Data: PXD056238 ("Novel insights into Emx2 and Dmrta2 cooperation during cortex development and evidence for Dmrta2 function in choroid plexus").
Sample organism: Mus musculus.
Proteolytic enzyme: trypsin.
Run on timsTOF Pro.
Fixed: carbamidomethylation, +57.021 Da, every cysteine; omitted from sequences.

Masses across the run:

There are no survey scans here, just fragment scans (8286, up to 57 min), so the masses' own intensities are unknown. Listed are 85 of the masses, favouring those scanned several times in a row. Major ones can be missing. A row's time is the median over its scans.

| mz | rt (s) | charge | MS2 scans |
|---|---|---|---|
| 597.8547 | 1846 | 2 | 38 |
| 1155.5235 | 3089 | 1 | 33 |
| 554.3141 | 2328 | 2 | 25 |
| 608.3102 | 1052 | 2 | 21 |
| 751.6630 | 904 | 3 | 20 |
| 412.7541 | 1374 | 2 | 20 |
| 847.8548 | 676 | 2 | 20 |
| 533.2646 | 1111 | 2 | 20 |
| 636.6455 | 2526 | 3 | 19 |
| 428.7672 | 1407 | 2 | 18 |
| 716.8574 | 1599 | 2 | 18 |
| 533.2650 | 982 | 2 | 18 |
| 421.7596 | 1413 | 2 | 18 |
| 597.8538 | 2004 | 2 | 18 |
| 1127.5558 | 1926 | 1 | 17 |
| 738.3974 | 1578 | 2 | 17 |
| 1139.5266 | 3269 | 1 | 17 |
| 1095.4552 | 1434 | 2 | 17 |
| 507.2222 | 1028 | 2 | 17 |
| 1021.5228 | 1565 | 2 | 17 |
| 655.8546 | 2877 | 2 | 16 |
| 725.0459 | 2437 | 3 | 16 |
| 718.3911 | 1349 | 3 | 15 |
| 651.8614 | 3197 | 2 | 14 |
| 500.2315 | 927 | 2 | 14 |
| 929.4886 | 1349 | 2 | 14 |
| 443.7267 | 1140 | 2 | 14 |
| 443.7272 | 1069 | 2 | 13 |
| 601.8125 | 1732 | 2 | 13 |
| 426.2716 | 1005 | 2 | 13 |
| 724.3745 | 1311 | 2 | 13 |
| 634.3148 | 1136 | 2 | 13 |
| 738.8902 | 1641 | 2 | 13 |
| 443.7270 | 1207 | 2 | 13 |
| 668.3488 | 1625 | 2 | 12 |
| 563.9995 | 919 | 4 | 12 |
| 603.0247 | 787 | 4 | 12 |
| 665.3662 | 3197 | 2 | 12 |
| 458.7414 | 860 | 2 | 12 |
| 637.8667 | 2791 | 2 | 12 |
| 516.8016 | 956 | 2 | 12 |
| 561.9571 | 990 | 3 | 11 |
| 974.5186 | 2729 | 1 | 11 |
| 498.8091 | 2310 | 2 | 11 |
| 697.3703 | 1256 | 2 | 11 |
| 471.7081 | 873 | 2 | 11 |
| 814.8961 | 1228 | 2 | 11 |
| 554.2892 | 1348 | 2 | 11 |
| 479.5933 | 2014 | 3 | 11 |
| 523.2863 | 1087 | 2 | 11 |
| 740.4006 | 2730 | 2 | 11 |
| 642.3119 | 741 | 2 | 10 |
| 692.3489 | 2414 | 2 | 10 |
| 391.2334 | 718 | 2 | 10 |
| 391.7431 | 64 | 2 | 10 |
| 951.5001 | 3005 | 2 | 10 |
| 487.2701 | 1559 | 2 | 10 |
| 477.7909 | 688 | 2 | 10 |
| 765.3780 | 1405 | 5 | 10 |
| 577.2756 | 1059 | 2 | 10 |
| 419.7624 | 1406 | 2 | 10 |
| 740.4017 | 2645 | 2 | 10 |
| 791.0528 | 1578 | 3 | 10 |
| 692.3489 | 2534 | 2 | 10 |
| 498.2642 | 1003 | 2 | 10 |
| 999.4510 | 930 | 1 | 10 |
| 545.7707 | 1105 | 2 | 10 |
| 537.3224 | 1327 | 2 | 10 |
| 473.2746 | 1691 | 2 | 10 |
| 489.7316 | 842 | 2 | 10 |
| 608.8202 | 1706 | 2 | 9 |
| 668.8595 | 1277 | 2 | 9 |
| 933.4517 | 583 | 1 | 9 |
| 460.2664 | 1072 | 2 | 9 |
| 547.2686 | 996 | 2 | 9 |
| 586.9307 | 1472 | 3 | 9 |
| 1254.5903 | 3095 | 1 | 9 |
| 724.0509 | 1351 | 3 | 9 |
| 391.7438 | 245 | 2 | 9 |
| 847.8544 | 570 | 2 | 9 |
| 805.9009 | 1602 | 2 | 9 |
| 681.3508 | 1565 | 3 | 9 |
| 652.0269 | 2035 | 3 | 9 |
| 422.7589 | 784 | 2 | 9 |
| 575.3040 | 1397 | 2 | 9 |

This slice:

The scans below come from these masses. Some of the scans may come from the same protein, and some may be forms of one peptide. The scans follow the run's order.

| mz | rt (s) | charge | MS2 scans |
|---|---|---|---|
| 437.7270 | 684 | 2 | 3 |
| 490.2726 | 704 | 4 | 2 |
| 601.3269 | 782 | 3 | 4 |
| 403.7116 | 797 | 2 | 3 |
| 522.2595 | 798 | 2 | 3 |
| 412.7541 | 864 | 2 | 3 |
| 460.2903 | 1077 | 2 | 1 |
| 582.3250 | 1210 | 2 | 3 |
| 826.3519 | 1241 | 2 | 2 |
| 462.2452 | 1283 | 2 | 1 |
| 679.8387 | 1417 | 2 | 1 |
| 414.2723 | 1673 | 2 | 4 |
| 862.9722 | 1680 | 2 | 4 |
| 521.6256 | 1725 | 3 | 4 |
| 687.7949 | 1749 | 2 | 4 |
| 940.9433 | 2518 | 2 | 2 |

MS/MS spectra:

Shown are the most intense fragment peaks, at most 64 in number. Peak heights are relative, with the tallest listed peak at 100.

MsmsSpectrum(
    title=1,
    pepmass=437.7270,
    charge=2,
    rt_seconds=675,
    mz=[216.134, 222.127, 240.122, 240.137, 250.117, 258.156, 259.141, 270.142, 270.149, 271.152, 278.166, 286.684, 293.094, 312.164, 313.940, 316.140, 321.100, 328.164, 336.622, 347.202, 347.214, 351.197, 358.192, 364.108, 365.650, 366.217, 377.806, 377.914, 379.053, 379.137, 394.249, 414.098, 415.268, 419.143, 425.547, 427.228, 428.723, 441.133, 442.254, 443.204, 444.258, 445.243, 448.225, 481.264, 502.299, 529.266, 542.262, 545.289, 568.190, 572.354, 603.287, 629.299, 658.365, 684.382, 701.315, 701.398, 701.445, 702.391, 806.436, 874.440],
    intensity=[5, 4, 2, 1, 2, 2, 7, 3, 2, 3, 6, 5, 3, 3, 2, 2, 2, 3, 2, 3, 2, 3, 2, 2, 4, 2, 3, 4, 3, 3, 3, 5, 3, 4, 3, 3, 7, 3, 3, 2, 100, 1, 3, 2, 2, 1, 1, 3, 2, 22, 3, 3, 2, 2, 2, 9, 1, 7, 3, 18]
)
Sequence: [+42.0106]-MEKPATR
Match confidence: almost certain, 98%
Runners-up: none
Protein: Zinc finger protein 41 (Zfp41, Q02526)
Fragment matches: 258.156 is y2-H2O, 259.141 is y2-NH3, 278.166 is y5-NH3++, 286.684 is y5++, 347.202 is y3, 351.197 is y6++, 427.228 is y4-NH3, 428.723 is precursor-H2O++, 444.258 is y4, 572.354 is y5, 701.398 is y6

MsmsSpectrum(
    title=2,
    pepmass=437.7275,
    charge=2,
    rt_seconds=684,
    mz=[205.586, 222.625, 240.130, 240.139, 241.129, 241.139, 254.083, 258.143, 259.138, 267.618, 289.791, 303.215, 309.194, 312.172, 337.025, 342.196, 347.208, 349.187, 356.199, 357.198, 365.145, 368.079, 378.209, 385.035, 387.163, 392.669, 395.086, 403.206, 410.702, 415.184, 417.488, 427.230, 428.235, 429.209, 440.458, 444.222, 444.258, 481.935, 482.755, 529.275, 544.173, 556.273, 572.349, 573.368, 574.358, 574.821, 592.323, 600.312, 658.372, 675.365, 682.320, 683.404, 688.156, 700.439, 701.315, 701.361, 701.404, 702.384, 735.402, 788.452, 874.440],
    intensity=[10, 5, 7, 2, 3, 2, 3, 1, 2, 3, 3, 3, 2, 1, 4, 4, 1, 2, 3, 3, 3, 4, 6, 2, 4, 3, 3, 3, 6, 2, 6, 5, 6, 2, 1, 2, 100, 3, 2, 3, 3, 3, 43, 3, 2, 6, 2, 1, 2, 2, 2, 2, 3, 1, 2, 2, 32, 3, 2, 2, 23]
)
The same precursor as scan 1 and at about the same time. The peaks in common include that scan's y3, y4, y5 and y6.
Sequence: [+42.0106]-MEKPATR
Match confidence: almost certain, 98%
Runners-up: none
Protein: Zinc finger protein 41 (Zfp41, Q02526)
Fragment matches: 258.143 is internal-EK, 259.138 is y2-NH3, 342.196 is y6-H2O++, 347.208 is y3, 403.206 is a3, 427.230 is y4-NH3, 429.209 is precursor-NH3++, 444.258 is y4, 572.349 is y5, 682.320 is b6-H2O, 701.404 is y6, 874.440 is precursor

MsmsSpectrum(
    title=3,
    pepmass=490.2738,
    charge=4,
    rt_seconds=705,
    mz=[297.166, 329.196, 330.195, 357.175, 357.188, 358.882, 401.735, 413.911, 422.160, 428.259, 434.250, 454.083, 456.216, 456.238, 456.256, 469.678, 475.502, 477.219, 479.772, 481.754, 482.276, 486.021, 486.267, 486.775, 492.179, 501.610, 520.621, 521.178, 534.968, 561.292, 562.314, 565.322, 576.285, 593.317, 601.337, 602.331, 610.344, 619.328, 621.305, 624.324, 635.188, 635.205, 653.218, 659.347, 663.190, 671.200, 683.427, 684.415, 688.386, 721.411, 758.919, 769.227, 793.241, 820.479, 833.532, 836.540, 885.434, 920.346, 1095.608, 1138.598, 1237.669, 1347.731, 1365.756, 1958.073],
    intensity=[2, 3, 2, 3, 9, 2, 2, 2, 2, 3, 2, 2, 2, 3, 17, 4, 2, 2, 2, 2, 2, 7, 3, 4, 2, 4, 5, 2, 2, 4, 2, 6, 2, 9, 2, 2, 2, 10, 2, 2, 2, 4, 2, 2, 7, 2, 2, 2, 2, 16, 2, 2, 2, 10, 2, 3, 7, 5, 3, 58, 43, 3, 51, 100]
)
Sequence: RAEVHKVPRPENEQLR
Match confidence: almost certain, 99%
Runners-up: none
Protein: Protein LSM14 homolog A (Lsm14a, Q8K2F8)
Fragment matches: 297.166 is b5++, 329.196 is a3, 357.188 is b3, 401.735 is b7-H2O++, 428.259 is a4, 456.256 is b4, 486.021 is precursor-NH3++++, 501.610 is y12+++, 561.292 is y9-NH3++, 565.322 is a5, 576.285 is b5-NH3, 593.317 is b5, 601.337 is y15+++, 619.328 is y10++, 659.347 is y5, 721.411 is b6, 820.479 is b7, 885.434 is y7, 1138.598 is y9, 1237.669 is y10, 1347.731 is y11-H2O, 1365.756 is y11, 1958.073 is precursor

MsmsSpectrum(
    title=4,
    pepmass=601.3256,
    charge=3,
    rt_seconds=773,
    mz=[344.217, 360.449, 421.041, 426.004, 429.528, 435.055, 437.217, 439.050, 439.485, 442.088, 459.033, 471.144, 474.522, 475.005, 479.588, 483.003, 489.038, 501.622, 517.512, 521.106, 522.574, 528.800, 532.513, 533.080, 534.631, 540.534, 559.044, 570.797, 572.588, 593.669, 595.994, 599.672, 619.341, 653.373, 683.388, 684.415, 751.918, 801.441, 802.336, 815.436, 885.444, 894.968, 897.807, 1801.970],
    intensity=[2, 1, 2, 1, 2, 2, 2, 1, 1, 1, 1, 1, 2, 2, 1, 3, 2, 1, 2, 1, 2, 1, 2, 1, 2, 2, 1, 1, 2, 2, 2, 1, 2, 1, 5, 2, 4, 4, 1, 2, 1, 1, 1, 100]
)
Compared with scan 3, this peptide measures about 156.11 Da lighter. Shared peaks include scan 3's y7 and y10++. Moved by the same mass: that scan's b5 to 437.217 (b4 here).
Sequence: AEVHKVPRPENEQLR
Match confidence: highly likely, 90%
Runners-up: none
Protein: Protein LSM14 homolog A (Lsm14a, Q8K2F8)
Fragment matches: 437.217 is b4, 619.341 is y10++, 683.388 is y11++, 751.918 is y12++, 885.444 is y7, 1801.970 is precursor

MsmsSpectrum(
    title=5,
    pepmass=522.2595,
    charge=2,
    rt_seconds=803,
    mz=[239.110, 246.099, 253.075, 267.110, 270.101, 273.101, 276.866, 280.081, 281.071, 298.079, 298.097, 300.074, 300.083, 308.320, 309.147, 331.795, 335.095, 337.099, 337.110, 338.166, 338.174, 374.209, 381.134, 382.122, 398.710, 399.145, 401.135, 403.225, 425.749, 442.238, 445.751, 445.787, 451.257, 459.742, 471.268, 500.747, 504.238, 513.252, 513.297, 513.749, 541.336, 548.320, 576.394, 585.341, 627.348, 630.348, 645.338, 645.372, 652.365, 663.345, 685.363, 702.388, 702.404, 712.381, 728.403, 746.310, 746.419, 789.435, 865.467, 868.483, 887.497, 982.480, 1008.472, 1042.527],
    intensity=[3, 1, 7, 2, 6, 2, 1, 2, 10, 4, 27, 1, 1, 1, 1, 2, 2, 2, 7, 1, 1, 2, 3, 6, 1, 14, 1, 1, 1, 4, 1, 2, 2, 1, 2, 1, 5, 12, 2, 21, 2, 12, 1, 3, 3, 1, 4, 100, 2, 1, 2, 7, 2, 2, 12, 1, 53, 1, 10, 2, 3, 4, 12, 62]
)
Sequence: CHTPPLYR
Match confidence: almost certain, 99%
Runners-up: none
Protein: Large ribosomal subunit protein eL20 (Rpl18a, P62717)
Fragment matches: 270.101 is a2, 298.097 is b2, 374.209 is internal-PLY, 381.134 is b3-H2O, 399.145 is b3, 442.238 is y7++, 513.252 is precursor-H2O++, 513.749 is precursor-NH3++, 548.320 is y4, 645.372 is y5, 728.403 is y6-H2O, 746.419 is y6, 865.467 is y7-H2O

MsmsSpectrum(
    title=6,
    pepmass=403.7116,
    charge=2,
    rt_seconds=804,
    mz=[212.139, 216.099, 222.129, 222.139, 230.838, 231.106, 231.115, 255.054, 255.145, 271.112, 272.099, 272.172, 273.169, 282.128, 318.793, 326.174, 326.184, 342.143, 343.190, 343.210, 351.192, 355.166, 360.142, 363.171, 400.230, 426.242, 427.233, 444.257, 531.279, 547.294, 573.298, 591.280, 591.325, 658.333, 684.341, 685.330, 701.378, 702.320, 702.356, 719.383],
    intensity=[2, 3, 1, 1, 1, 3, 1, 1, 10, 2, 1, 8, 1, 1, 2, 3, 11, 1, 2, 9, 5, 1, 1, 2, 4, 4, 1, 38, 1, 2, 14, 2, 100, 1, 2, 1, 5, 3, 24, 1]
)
Sequence: GGTFTAPR
Match confidence: almost certain, 99%
Runners-up: none
Protein: Protein LSM14 homolog A (Lsm14a, Q8K2F8)
Fragment matches: 216.099 is b3, 255.145 is y2-NH3, 272.172 is y2, 326.184 is y3-NH3, 343.210 is y3, 363.171 is b4, 426.242 is y4-H2O, 427.233 is y4-NH3, 444.257 is y4, 591.325 is y5

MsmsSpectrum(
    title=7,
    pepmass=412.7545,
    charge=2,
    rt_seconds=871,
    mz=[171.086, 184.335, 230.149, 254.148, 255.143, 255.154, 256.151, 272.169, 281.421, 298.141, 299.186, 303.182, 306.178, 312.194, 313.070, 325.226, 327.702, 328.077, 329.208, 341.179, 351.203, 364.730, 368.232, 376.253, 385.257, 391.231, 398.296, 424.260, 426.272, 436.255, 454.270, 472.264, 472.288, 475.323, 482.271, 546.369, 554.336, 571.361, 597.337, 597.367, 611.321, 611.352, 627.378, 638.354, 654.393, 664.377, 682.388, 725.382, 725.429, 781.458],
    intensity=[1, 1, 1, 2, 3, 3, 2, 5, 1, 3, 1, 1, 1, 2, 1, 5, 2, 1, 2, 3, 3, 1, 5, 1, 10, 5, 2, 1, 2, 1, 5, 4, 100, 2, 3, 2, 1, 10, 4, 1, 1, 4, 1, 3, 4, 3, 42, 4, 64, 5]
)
Sequence: unidentified

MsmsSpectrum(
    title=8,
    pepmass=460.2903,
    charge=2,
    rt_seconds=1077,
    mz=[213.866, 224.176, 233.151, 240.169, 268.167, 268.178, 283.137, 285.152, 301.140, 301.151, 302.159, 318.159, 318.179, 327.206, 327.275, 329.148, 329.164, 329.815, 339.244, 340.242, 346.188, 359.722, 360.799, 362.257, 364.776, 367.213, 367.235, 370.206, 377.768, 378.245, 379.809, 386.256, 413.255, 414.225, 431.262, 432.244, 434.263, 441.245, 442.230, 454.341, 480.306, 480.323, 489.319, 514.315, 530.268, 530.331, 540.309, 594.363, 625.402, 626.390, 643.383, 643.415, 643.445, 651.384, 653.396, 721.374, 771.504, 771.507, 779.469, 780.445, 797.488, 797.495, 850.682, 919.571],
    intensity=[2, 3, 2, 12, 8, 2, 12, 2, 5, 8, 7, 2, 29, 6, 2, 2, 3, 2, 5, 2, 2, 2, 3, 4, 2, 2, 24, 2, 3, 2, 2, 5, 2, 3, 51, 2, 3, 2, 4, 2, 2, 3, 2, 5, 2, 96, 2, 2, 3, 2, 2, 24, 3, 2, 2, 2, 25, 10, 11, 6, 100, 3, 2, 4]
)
Sequence: FGLLVSRK
Match confidence: less likely, 25%
Runners-up: none
Protein: Immunoglobulin superfamily DCC subclass member 3 (Igdcc3, Q8BQC3), if the peptide is right
Fragment matches: 318.179 is b3, 378.245 is y7-NH3++, 413.255 is b4-H2O, 431.262 is b4, 489.319 is y4, 530.331 is b5, 919.571 is precursor

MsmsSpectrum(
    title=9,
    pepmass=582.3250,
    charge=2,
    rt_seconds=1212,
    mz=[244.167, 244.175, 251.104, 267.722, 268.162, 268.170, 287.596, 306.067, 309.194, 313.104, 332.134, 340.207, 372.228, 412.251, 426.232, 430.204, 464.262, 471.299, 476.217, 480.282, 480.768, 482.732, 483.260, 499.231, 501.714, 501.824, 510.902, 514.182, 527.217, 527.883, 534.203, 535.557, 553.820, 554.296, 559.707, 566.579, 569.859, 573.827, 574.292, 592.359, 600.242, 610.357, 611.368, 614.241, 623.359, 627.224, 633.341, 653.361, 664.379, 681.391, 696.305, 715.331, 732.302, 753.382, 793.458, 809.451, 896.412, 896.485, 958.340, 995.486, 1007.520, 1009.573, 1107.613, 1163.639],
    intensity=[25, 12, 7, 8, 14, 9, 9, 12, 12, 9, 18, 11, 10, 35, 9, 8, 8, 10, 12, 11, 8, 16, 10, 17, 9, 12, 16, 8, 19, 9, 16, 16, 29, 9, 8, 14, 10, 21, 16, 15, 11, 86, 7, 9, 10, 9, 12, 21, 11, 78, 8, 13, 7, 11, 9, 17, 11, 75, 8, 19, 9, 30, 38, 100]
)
Sequence: GPLSQAPTPAPK
Match confidence: almost certain, 99%
Runners-up: none
Protein: Zyxin (Zyx, Q62523)
Fragment matches: 244.167 is y2, 268.162 is b3, 412.251 is y4, 426.232 is internal-PLSQ, 483.260 is b5, 553.820 is y11++, 554.296 is b6, 610.357 is y6, 633.341 is b7-H2O, 664.379 is y7-NH3, 681.391 is y7, 809.451 is y8, 896.485 is y9, 1009.573 is y10, 1163.639 is precursor

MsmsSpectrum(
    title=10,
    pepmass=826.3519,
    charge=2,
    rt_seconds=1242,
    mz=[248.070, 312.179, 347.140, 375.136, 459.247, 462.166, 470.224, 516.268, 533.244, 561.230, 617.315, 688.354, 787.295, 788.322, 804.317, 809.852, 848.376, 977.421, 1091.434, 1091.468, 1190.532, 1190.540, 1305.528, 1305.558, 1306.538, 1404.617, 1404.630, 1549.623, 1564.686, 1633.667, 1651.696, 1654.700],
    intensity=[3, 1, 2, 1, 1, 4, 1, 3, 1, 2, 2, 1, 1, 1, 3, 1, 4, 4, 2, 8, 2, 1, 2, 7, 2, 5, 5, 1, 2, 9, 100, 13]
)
Sequence: SCVDVNECATGFHR
Match confidence: almost certain, 99%
Runners-up: none
Protein: Nidogen-2 (Nid2, O88322)
Fragment matches: 248.070 is b2, 312.179 is y2, 347.140 is b3, 375.136 is internal-CVD, 459.247 is y3, 462.166 is b4, 516.268 is y4, 561.230 is b5, 617.315 is y5, 688.354 is y6, 787.295 is b7-NH3, 804.317 is b7, 848.376 is y7, 977.421 is y8, 1091.468 is y9, 1190.540 is y10, 1305.558 is y11, 1404.630 is y12, 1651.696 is precursor

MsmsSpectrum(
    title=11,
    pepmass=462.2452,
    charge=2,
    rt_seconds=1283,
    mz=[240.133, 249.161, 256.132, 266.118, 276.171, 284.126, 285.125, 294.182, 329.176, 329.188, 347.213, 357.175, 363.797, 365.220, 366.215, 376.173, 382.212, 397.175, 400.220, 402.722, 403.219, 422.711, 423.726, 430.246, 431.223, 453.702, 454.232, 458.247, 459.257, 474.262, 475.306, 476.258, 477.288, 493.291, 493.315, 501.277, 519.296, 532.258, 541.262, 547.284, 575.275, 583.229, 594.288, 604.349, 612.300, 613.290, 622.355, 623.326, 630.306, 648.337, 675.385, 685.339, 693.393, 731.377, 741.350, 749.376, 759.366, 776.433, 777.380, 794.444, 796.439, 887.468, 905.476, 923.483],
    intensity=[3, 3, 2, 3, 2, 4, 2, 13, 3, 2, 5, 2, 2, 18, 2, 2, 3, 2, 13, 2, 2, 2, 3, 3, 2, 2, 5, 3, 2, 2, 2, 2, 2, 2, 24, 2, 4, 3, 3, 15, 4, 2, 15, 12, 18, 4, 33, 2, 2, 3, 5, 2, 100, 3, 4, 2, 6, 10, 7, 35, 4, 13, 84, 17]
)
Sequence: not identified

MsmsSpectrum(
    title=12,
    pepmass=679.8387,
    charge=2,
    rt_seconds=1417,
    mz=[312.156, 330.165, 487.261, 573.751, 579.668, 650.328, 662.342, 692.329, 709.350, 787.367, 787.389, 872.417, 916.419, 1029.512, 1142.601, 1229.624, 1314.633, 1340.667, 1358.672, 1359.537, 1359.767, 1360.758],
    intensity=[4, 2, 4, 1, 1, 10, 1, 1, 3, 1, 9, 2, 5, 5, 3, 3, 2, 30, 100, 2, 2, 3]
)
Sequence: ESLLEHYGGTPR
Match confidence: almost certain, 99%
Runners-up: none
Protein: Nidogen-2 (Nid2, O88322)
Fragment matches: 312.156 is b3-H2O, 330.165 is b3, 487.261 is y5, 650.328 is y6, 709.350 is b6, 787.389 is y7, 872.417 is b7, 916.419 is y8, 1029.512 is y9, 1142.601 is y10, 1229.624 is y11, 1358.672 is precursor

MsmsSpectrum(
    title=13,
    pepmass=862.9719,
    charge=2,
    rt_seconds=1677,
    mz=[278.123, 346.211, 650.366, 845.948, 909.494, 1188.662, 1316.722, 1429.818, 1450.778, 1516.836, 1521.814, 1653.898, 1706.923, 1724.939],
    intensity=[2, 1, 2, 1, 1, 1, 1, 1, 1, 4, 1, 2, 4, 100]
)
Sequence: AHSIQIMKVEEIAAGK
Match confidence: highly likely, 90%
Runners-up: none
Protein: Large ribosomal subunit protein eL20 (Rpl18a, P62717)
Fragment matches: 278.123 is b3-H2O, 346.211 is y4, 650.366 is b6, 909.494 is b8, 1188.662 is y11, 1316.722 is y12, 1429.818 is y13, 1450.778 is b13, 1516.836 is y14, 1521.814 is b14, 1653.898 is y15, 1724.939 is precursor

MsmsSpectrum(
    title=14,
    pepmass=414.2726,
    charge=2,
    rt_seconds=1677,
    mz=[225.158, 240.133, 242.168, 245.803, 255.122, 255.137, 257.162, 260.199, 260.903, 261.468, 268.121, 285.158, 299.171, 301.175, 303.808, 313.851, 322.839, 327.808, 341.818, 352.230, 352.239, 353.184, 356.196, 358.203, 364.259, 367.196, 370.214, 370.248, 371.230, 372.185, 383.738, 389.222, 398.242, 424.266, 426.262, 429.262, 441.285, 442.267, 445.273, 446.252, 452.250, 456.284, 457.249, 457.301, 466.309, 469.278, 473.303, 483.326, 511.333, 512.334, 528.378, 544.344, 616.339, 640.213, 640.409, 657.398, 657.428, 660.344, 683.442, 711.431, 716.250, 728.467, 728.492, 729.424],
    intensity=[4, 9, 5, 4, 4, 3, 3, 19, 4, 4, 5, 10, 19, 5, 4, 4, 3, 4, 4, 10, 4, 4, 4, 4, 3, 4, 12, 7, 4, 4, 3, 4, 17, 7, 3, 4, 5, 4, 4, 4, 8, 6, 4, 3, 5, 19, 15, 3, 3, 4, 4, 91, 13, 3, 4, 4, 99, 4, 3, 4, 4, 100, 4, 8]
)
Sequence: no confident match

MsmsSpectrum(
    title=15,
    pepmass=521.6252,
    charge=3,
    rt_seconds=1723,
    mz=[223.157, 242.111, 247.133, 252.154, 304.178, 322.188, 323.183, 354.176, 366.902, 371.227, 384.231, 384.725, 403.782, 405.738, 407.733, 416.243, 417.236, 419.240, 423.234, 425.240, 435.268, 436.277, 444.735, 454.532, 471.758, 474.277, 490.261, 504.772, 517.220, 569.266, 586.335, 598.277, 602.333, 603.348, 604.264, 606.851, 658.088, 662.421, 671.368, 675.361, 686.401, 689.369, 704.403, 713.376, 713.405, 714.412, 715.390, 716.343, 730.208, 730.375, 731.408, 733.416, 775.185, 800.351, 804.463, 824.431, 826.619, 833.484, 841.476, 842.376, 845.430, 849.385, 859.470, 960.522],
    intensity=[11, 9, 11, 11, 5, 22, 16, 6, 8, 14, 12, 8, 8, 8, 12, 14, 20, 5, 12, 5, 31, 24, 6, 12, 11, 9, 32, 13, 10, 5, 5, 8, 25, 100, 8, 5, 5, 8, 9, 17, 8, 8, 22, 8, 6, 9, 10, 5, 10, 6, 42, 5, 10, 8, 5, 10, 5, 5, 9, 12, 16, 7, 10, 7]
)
Sequence: HLAIPATQQLTVDR
Match confidence: almost certain, 99%
Runners-up: none
Protein: Nidogen-2 (Nid2, O88322)
Fragment matches: 223.157 is a2, 304.178 is b3-H2O, 322.188 is b3, 407.733 is b8-H2O++, 435.268 is b4, 471.758 is b9-H2O++, 490.261 is y4, 603.348 is y5, 686.401 is b7-H2O, 704.403 is b7, 713.405 is y13++, 731.408 is y6, 859.470 is y7, 960.522 is b9

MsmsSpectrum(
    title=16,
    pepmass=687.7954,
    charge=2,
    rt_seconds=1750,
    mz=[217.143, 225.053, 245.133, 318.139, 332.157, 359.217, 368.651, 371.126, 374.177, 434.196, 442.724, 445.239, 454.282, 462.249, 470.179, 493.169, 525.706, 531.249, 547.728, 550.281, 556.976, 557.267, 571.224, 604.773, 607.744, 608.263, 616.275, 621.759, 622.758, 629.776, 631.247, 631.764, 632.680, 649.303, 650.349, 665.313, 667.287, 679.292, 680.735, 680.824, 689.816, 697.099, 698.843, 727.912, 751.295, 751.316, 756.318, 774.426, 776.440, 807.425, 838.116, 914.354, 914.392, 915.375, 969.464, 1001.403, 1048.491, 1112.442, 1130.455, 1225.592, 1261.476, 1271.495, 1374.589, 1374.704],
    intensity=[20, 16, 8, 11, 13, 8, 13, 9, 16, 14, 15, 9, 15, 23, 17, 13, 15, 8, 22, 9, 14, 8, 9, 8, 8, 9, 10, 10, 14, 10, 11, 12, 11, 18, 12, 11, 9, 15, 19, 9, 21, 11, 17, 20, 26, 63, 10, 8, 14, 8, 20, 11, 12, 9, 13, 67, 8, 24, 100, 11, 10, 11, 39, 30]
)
Sequence: LMESYCETWR
Match confidence: almost certain, 99%
Runners-up: none
Protein: Collagen alpha-1(XVIII) chain (Col18a1, P39061)
Fragment matches: 245.133 is b2, 374.177 is b3, 462.249 is y3, 631.247 is y9++, 679.292 is precursor-NH3++, 751.316 is y5, 914.392 is y6, 1001.403 is y7, 1112.442 is y8-H2O, 1130.455 is y8, 1261.476 is y9

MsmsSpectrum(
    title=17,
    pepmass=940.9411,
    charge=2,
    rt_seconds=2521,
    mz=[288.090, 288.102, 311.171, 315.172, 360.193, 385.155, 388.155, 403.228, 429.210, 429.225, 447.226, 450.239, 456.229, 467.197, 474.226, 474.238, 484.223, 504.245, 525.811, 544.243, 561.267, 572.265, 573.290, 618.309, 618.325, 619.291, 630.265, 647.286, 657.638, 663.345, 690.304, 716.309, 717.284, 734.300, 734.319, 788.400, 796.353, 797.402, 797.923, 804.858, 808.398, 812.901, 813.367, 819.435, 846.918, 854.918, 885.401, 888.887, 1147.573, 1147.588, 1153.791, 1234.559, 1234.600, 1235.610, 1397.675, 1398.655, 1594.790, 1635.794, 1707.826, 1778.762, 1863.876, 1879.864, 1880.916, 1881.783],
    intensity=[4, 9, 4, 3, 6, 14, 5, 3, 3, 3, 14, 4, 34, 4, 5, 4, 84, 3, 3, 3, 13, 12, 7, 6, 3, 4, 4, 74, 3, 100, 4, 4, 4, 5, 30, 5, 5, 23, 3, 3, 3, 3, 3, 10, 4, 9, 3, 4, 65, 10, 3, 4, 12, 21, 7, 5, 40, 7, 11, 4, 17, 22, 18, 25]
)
Sequence: [+42.0106]-MNPVYSPGSSGVPYANAK
Match confidence: highly likely, 90%
Runners-up: none
Protein: Myelin-associated neurite-outgrowth inhibitor (Fam168b, Q80XQ8)
Fragment matches: 288.102 is b2, 311.171 is internal-NPV, 360.193 is internal-PVY, 385.155 is b3, 403.228 is y4, 447.226 is internal-PVYS, 456.229 is a4, 467.197 is b4-NH3, 474.238 is internal-NPVY, 484.223 is b4, 619.291 is a5, 630.265 is b5-NH3, 647.286 is b5, 663.345 is y6, 716.309 is b6-H2O, 717.284 is b6-NH3, 734.319 is b6, 788.400 is y16-H2O++, 797.402 is y16++, 813.367 is b7-H2O, 819.435 is y8, 1147.573 is y12, 1234.600 is y13, 1397.675 is y14, 1707.826 is y17

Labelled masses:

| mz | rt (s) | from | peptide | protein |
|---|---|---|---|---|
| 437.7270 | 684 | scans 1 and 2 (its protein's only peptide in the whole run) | [+42.0106]-MEKPATR | Zfp41 (rests on one peptide) |
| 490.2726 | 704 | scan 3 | RAEVHKVPRPENEQLR | Lsm14a |
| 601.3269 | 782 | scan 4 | AEVHKVPRPENEQLR | Lsm14a |
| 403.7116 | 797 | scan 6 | GGTFTAPR | Lsm14a |
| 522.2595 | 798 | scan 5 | CHTPPLYR | Rpl18a |
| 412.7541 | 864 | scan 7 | unassigned | - |
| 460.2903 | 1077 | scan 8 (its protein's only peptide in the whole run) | FGLLVSRK (only a guess) | Igdcc3, if the peptide is right (rests on one peptide) |
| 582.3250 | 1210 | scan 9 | GPLSQAPTPAPK | Zyx |
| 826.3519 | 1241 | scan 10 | SCVDVNECATGFHR | Nid2 |
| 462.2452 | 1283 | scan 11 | unassigned | - |
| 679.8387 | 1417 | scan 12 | ESLLEHYGGTPR | Nid2 |
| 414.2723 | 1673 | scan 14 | unassigned | - |
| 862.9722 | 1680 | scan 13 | AHSIQIMKVEEIAAGK | Rpl18a |
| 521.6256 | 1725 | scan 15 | HLAIPATQQLTVDR | Nid2 |
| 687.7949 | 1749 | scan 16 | LMESYCETWR | Col18a1 |
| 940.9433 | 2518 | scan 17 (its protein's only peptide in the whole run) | [+42.0106]-MNPVYSPGSSGVPYANAK | Fam168b (rests on one peptide) |

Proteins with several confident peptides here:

- Scans 3, 4 and 6: 3 peptides of Protein LSM14 homolog A (Lsm14a, Q8K2F8). These scans cover residues 238-253 and 427-434 of its 462 residues.
- Scans 5 and 13: 2 peptides of Large ribosomal subunit protein eL20 (Rpl18a, P62717). These scans cover residues 22-29 and 121-136 of its 176 residues.
- Scans 10, 12 and 15: 3 peptides of Nidogen-2 (Nid2, O88322). These scans cover residues 738-751, 821-834 and 1052-1063 of its 1403 residues.